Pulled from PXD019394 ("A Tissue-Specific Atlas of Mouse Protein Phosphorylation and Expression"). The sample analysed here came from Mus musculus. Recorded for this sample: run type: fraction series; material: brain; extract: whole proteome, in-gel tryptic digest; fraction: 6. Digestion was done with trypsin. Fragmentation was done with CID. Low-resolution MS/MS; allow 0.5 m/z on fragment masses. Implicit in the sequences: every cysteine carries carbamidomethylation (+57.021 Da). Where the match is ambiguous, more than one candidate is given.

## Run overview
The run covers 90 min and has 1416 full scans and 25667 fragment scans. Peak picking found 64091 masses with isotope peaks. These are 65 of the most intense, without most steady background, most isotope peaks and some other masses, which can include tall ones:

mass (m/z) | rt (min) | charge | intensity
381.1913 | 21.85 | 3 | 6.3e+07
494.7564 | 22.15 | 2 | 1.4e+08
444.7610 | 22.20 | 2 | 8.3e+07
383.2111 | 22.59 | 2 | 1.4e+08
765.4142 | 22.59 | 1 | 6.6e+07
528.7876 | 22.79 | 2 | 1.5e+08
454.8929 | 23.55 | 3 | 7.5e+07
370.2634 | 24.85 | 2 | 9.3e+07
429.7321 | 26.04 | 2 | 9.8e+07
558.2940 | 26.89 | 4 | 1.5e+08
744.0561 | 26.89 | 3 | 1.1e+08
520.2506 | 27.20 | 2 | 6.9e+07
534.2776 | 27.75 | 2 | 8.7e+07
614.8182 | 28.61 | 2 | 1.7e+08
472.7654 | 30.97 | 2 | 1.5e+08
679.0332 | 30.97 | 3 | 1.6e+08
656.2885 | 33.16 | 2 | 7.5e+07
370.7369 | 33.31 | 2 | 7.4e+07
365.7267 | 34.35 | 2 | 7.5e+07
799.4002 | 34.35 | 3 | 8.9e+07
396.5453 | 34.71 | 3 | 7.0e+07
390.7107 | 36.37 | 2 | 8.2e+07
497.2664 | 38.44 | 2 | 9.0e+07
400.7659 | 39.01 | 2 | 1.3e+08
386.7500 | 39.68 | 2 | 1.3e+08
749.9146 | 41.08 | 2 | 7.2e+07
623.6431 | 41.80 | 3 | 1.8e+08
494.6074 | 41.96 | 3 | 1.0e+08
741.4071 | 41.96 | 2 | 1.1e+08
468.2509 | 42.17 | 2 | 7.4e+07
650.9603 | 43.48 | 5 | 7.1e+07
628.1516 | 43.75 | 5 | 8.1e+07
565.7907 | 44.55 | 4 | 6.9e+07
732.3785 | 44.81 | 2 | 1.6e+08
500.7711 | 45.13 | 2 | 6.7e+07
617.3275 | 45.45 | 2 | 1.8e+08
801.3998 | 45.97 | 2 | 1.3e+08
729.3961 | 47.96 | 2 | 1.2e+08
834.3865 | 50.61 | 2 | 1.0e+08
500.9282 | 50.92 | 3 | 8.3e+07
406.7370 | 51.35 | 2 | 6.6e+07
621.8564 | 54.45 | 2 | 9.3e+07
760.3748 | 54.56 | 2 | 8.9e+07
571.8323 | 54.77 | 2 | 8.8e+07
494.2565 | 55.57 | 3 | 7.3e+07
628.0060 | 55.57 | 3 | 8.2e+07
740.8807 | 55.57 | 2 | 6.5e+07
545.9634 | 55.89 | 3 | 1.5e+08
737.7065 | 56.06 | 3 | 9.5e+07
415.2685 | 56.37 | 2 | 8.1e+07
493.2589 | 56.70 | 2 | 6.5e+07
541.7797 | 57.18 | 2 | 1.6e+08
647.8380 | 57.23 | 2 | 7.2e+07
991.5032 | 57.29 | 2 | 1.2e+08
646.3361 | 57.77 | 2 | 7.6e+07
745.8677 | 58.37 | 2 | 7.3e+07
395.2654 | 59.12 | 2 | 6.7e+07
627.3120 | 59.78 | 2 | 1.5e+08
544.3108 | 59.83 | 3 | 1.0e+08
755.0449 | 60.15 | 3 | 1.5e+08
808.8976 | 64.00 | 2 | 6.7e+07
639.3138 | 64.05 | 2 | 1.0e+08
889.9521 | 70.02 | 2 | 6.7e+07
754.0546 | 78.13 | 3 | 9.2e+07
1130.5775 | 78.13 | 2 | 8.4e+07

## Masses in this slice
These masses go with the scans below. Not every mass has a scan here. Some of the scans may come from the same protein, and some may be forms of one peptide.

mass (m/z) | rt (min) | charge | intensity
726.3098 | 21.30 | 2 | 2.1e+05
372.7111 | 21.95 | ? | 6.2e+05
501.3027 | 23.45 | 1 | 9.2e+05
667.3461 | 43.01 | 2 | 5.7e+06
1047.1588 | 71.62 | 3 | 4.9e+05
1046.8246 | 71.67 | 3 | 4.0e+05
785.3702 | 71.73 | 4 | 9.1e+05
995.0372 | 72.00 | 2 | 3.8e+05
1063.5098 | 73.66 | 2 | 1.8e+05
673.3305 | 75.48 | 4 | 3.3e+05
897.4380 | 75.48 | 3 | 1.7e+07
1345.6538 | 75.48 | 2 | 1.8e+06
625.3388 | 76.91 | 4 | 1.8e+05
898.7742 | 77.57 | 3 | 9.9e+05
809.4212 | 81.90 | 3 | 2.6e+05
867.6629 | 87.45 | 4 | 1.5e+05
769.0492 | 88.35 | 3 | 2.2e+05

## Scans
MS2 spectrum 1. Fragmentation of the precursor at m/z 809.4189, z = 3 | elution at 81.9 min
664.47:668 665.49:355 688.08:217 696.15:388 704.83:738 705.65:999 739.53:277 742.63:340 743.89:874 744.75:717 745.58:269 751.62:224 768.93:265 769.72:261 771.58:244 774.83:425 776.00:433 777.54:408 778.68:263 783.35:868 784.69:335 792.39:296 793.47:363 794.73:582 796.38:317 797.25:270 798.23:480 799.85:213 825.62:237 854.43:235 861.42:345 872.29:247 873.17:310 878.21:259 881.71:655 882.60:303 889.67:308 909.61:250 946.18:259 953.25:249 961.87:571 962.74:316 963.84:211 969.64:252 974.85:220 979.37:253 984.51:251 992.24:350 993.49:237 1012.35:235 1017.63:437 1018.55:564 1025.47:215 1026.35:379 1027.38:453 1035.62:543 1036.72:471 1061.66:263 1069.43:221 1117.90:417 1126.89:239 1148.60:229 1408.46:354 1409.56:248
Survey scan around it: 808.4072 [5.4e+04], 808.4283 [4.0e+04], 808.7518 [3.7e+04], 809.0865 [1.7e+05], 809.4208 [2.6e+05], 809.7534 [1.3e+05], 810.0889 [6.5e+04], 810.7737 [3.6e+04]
Identified fragments: 664.47 = y(5); 777.54 = y(6); 1035.62 = y(8); 1148.60 = y(9); 704.83 = y(11)++; 768.93 = y(12)++; 742.63 = b(7); 889.67 = b(8); 696.15 = b(12)++; 881.71 = b(15)++; 961.87 = b(16)++; 1026.35 = b(17)++; 751.62 = b(13)-H2O++; 665.49 = y(5) M+1; 778.68 = y(6) M+1
Candidate: KQVTATLFQPYIEEICESLR selected as M+1, fairly high

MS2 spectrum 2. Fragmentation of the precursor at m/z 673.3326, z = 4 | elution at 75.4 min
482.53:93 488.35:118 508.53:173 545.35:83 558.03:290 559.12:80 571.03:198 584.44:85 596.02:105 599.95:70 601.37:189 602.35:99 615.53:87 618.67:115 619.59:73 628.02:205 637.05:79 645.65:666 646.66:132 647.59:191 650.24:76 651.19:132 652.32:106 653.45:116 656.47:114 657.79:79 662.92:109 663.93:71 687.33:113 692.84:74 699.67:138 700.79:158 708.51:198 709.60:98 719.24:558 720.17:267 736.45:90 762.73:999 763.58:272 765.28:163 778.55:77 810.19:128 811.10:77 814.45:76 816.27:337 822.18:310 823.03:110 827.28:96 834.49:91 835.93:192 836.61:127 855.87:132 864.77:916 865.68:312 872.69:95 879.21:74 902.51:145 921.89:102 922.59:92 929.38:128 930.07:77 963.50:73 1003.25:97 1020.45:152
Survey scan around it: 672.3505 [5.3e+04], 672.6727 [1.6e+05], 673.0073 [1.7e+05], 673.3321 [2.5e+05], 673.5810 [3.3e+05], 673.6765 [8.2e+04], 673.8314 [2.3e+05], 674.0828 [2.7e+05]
Identified fragments: 645.65 = y(11)++; 719.24 = y(12)++; 762.73 = y(13)++; 835.93 = y(14)++; 864.77 = y(15)++; 822.18 = y(21)+++; 687.33 = b(6); 834.49 = b(7); 963.50 = b(8); 1020.45 = b(9); 628.02 = b(11)++
Candidate: NIDQSEFEGFSFVNSEFLKPEVK, high

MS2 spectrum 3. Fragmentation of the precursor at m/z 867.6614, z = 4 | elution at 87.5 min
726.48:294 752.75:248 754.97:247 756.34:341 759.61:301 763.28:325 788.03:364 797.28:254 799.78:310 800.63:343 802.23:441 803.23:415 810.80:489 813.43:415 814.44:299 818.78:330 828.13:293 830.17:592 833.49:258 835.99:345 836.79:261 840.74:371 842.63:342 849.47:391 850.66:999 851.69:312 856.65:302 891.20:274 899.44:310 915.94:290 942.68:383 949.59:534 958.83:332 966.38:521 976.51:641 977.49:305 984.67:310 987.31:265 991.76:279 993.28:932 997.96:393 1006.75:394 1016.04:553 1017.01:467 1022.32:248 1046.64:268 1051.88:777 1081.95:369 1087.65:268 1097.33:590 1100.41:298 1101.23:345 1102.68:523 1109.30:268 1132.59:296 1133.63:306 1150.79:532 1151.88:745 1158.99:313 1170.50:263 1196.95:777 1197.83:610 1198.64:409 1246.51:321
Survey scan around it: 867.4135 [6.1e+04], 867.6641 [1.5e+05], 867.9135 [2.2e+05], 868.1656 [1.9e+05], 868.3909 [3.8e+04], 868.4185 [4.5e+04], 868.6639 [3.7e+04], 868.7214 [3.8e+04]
Identified fragments: 726.48 = y(6); 813.43 = y(7); 976.51 = y(8); 835.99 = b(15)++; 1097.33 = b(19)++; 1132.59 = y(10) or b(20)++; 977.49 = y(8) M+1
Candidate: QHALAEGLTEEEYQAFLVYAAGVYSNMGNYK selected as M+1, very low; alternatively Q[Deamidated]HALAEGLTEEEYQAFLVYAAGVYSNMGNYK, very low; alternatively QHALAEGLTEEEYQ[Deamidated]AFLVYAAGVYSNMGNYK, very low

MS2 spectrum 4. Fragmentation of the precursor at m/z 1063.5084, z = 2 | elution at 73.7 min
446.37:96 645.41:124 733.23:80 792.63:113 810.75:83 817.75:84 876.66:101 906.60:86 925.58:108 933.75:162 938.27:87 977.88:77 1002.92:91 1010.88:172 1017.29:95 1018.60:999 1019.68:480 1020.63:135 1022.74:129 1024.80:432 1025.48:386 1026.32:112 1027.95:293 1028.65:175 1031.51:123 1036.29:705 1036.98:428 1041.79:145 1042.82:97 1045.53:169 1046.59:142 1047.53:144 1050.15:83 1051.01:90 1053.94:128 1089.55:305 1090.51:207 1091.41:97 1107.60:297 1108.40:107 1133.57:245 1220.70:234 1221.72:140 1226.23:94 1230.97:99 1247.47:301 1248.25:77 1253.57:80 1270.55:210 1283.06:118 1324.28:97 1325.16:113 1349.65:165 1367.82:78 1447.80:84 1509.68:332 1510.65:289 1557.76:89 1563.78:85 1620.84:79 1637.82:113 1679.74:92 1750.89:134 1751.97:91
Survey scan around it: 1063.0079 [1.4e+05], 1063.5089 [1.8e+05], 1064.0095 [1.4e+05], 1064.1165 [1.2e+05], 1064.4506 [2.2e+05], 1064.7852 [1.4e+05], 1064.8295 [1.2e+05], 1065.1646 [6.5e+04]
Identified fragments: 446.37 = y(3); 645.41 = y(5); 1018.60 = y(8); 1133.57 = y(9); 1220.70 = y(10); 1349.65 = y(11); 1509.68 = y(12); 1637.82 = y(13); 1750.89 = y(14); 925.58 = y(15)++; 1107.60 = b(9); 1679.74 = b(14); 1620.84 = y(13)-NH3; 1089.55 = b(9)-H2O; 1053.94 = p-H2O++; 1019.68 = y(8) M+1; 1108.40 = b(9) M+1; 1221.72 = y(10) M+1; 1510.65 = y(12) M+1; 1751.97 = y(14) M+1
Candidate: QFVLQCESDPEFAQWLK selected as M+1, high

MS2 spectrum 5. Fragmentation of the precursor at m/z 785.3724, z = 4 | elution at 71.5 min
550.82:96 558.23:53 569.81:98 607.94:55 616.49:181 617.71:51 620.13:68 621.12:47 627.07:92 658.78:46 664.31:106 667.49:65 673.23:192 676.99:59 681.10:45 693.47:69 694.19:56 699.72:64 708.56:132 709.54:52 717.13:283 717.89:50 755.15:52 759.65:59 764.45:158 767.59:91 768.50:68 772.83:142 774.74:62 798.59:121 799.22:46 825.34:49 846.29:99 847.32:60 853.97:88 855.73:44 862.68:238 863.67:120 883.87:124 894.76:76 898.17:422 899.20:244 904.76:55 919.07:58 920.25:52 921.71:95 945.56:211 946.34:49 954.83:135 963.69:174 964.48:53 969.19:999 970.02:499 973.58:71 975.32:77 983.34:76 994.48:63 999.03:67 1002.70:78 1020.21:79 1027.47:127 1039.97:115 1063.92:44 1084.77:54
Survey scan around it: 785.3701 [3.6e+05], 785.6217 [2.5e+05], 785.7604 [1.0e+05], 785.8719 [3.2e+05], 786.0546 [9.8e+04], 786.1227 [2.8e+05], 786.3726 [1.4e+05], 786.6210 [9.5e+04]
Identified fragments: 798.59 = y(14)++; 862.68 = y(15)++; 898.17 = y(16)++; 954.83 = y(17)++; 921.71 = y(24)+++; 969.19 = y(26)+++; 550.82 = b(10)++; 616.49 = b(11)++; 708.56 = b(13)++; 772.83 = b(14)++; 717.13 = y(13)++ or y(19)-H2O+++
Candidate: AYAANSHQEQMLAQYVESFTQGSIEAHK, fairly high

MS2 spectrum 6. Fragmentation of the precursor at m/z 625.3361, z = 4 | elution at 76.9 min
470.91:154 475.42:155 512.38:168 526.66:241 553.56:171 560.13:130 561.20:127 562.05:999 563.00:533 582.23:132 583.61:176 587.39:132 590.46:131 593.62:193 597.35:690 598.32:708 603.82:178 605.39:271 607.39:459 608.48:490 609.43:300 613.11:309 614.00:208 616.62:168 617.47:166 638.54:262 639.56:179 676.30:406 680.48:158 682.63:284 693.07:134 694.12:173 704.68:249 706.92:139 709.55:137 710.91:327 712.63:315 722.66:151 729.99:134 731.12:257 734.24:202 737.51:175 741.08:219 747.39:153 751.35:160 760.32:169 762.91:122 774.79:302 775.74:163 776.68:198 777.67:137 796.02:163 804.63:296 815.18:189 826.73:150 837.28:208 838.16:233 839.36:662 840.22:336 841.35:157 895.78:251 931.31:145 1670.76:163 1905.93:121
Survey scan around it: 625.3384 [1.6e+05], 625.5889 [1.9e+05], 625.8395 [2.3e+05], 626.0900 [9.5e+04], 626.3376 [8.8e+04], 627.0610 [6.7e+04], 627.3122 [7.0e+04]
Identified fragments: nothing assigned
Candidate: none found

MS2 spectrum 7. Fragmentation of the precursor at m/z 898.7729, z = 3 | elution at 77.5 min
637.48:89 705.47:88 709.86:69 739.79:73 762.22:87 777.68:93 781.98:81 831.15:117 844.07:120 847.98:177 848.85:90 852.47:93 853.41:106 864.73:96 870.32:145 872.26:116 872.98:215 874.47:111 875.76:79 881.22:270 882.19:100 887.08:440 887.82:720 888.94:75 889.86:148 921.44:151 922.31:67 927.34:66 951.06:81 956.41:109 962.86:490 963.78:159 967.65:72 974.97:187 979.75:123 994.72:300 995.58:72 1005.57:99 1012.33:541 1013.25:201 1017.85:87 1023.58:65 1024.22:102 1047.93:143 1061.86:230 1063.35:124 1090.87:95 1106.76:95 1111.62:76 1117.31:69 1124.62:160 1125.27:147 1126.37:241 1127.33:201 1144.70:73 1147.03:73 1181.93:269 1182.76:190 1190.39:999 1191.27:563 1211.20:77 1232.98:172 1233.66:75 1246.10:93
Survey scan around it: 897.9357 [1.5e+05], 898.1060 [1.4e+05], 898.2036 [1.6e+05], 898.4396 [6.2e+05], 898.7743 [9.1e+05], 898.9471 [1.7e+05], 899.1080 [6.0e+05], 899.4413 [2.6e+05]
Identified fragments: 709.86 = y(13)++; 847.98 = y(15)++; 962.86 = y(17)++; 1012.33 = y(18)++; 1190.39 = y(21)++; 874.47 = b(15)++
Candidate: WQQEVVETIYDAVN[Deamidated]ADTDKIEAR, low

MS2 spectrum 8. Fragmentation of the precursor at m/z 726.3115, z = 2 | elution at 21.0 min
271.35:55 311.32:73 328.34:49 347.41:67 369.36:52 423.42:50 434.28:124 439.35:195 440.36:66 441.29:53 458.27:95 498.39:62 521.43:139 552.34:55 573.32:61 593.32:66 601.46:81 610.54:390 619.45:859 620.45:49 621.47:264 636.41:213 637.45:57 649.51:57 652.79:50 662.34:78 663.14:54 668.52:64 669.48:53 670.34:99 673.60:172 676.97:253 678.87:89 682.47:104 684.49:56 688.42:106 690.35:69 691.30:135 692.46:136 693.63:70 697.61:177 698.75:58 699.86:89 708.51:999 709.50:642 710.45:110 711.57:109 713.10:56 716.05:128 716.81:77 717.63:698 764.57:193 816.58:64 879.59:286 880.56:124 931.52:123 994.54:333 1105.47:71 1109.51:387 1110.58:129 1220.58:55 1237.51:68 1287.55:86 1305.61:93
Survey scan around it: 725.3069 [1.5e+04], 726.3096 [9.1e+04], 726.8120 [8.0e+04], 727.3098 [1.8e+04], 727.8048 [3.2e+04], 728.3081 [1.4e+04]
Identified fragments: 347.41 = y(3); 434.28 = y(4); 521.43 = y(5); 636.41 = y(6); 764.57 = y(7); 879.59 = y(8); 994.54 = y(9); 1109.51 = y(10); 1237.51 = y(11); 619.45 = y(11)++; 676.97 = y(12)++; 458.27 = b(4); 573.32 = b(5); 688.42 = b(6); 816.58 = b(7); 931.52 = b(8); 1105.47 = b(10); 1305.61 = b(12); 1220.58 = y(11)-NH3; 610.54 = y(11)-H2O++; 670.34 = b(6)-H2O; 1287.55 = b(12)-H2O; 717.63 = p-H2O++; 637.45 = y(6) M+1; 880.56 = y(8) M+1; 1110.58 = y(10) M+1
Candidate: VDQDDDQDSSSLK, high

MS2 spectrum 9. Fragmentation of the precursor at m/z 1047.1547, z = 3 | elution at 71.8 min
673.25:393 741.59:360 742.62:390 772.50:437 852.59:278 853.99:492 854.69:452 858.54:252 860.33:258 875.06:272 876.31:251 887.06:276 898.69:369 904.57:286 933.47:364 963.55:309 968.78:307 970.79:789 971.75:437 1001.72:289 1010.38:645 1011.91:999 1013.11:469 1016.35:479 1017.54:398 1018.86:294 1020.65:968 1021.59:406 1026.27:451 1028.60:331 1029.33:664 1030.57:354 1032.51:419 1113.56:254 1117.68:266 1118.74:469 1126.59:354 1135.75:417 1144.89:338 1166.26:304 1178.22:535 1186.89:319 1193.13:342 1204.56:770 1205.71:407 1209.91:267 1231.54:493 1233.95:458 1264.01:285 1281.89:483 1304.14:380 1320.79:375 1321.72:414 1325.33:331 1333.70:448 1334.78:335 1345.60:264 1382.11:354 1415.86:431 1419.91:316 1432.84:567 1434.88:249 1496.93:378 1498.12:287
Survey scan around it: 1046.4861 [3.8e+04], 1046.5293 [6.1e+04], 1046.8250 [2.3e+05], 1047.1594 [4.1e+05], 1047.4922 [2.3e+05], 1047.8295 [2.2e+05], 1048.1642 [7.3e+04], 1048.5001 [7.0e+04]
Identified fragments: 741.59 = y(7); 970.79 = y(9); 1117.68 = y(10); 1204.56 = y(11); 1333.70 = y(12); 1432.84 = y(13); 898.69 = y(16)++; 1020.65 = y(18)++; 1281.89 = y(22)++; 1325.33 = y(23)++; 1382.11 = y(24)++; 1231.54 = b(11); 1415.86 = b(13); 854.69 = b(15)++; 968.78 = b(17)++; 852.59 = y(8)-NH3; 971.75 = y(9) M+1; 1205.71 = y(11) M+1; 1334.78 = y(12) M+1
Candidate: AYAANSHQEQMLAQ[Deamidated]YVESFTQGSIEAHK, low; alternatively AYAANSHQEQ[Deamidated]MLAQYVESFTQGSIEAHK, very low; alternatively AYAANSHQ[Deamidated]EQMLAQYVESFTQGSIEAHK, very low; alternatively AYAAN[Deamidated]SHQEQMLAQYVESFTQGSIEAHK, very low

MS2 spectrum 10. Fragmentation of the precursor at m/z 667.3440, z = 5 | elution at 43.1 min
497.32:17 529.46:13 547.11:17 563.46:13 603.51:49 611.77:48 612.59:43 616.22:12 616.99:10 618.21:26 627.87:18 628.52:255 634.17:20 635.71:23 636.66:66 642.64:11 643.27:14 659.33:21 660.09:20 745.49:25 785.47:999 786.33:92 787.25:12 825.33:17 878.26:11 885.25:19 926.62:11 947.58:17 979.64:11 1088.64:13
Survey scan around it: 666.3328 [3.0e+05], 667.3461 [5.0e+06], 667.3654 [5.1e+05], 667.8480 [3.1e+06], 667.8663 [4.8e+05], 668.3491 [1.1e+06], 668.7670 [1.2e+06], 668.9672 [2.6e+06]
Identified fragments: 785.47 = y(12)++; 603.51 = b(10)++
Candidate: HVPIWNVFVIGLMGLSTCYM[Oxidation]ATLLCRHK, low; alternatively HVPIWNVFVIGLM[Oxidation]GLSTCYMATLLCRHK, very low

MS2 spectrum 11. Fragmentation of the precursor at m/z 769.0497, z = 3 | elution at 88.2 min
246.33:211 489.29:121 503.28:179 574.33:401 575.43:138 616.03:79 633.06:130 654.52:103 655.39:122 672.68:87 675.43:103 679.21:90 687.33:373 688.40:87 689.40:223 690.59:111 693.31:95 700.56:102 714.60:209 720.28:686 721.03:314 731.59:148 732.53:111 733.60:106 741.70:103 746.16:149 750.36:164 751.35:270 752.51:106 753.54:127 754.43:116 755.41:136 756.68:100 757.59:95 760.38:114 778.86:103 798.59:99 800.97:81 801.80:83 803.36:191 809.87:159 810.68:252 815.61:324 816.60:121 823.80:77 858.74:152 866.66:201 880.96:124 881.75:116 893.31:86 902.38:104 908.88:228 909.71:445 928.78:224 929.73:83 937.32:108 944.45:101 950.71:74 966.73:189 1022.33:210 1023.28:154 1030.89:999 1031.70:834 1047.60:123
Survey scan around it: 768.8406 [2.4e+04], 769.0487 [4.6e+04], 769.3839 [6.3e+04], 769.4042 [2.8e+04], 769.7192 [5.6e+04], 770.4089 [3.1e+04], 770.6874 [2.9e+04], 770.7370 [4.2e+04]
Identified fragments: 246.33 = y(2); 503.28 = y(5); 574.33 = y(6); 687.33 = y(7); 815.61 = y(8); 756.68 = y(14)++; 966.73 = y(18)++; 489.29 = b(4); 633.06 = b(11)++; 689.40 = b(12)++; 746.16 = b(13)++; 866.66 = b(15)++; 902.38 = b(16)++; 928.78 = y(9) or b(17)-H2O++; 1030.89 = b(19)++ or y(19)++; 575.43 = y(6) M+1; 688.40 = y(7) M+1; 816.60 = y(8) M+1
Candidate: FPEDGPELEEVLIQLAAADAR + a sodium ion in place of a proton (+21.982 Da) (site open), fairly high

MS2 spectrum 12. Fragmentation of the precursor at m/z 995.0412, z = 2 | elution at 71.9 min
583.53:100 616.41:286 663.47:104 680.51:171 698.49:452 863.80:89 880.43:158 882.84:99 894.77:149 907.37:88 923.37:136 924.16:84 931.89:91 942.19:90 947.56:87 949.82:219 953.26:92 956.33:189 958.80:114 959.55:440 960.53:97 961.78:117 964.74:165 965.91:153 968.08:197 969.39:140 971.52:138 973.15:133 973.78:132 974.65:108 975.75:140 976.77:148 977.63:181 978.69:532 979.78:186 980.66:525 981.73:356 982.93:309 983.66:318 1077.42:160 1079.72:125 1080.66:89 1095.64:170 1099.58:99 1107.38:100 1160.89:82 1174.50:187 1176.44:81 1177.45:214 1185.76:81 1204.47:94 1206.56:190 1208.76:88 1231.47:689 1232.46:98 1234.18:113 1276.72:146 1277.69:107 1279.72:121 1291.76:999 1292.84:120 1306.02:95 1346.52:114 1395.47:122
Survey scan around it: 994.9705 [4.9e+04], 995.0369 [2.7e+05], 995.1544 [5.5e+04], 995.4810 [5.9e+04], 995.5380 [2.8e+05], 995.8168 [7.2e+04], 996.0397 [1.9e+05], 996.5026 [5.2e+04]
Identified fragments: nothing assigned
Candidate: unassigned

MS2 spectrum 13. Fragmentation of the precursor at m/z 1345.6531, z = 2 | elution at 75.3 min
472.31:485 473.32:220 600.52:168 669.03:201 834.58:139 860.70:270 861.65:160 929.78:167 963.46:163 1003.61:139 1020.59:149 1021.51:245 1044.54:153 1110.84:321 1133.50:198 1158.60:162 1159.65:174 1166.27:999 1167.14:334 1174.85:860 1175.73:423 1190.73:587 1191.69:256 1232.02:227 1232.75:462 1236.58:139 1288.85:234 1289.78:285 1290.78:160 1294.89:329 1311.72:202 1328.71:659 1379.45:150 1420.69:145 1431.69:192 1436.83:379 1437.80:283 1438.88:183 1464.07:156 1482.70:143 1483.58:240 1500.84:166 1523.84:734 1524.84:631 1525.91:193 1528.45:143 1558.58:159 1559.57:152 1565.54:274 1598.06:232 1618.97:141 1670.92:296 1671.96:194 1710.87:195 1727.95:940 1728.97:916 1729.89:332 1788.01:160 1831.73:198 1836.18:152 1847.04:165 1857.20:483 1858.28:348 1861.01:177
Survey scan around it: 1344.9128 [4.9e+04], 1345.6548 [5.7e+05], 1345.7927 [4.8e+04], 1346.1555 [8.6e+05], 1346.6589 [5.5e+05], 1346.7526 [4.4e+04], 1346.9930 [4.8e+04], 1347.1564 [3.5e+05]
Identified fragments: 472.31 = y(4); 600.52 = y(5); 860.70 = y(7); 1190.73 = y(10); 1289.78 = y(11); 1436.83 = y(12); 1523.84 = y(13); 1670.92 = y(14); 1727.95 = y(15); 1857.20 = y(16); 1110.84 = y(19)++; 1174.85 = y(20)++; 1288.85 = y(22)++; 963.46 = b(8); 1020.59 = b(9); 1500.84 = b(13); 1158.60 = b(20)++; 1710.87 = y(15)-NH3; 1236.58 = b(11)-H2O; 1482.70 = b(13)-H2O; 861.65 = y(7) M+1; 1191.69 = y(10) M+1; 1290.78 = y(11) M+1; 1437.80 = y(12) M+1; 1524.84 = y(13) M+1; 1671.96 = y(14) M+1; 1728.97 = y(15) M+1; 1858.28 = y(16) M+1
Candidate: NIDQSEFEGFSFVNSEFLKPEVK, high

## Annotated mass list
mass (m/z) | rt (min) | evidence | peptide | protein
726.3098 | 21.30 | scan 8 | VDQDDDQDSSSLK | Rnf214
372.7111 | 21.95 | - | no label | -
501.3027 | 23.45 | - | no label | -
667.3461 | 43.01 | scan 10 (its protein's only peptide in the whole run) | HVPIWNVFVIGLMGLSTCYM[Oxidation]ATLLCRHK (only a guess) | Vmn1r52, if the peptide is right (rests on one peptide)
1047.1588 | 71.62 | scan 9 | AYAANSHQEQMLAQ[Deamidated]YVESFTQGSIEAHK (only a guess) | Dpp3, if the peptide is right
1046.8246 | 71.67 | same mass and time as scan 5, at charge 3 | AYAANSHQEQMLAQYVESFTQGSIEAHK | Dpp3
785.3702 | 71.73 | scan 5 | AYAANSHQEQMLAQYVESFTQGSIEAHK | Dpp3
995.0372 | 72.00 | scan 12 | no label | -
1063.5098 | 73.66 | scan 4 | QFVLQCESDPEFAQWLK selected as M+1 | Grk3
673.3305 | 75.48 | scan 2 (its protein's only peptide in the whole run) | NIDQSEFEGFSFVNSEFLKPEVK | Prkcb (rests on one peptide)
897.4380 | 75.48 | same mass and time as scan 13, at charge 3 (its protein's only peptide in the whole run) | NIDQSEFEGFSFVNSEFLKPEVK | Prkcb (rests on one peptide)
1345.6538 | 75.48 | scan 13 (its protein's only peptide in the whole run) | NIDQSEFEGFSFVNSEFLKPEVK | Prkcb (rests on one peptide)
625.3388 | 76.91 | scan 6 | no label | -
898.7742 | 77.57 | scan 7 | WQQEVVETIYDAVN[Deamidated]ADTDKIEAR (uncertain) | Grk3, if the peptide is right
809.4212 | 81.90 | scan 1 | KQVTATLFQPYIEEICESLR selected as M+1 | Grk3
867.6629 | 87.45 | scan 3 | QHALAEGLTEEEYQAFLVYAAGVYSNMGNYK selected as M+1 (only a guess) | Dpp3, if the peptide is right
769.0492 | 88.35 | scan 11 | FPEDGPELEEVLIQLAAADAR plus a sodium ion in place of a proton (+21.982 Da), site not determined | Dpp3

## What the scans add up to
- Scans 1 and 4: 2 peptides of G protein-coupled receptor kinase 3 (Grk3, Q3UYH7). These scans cover residues 139-158 and 629-645 of its 688 residues. Scan 7 may belong here too.
- Scans 5 and 11: 2 peptides of Dipeptidyl peptidase 3 (Dpp3, Q99KK7). These scans cover residues 267-294 and 704-724 of its 738 residues. Scans 3 and 9 may belong here too.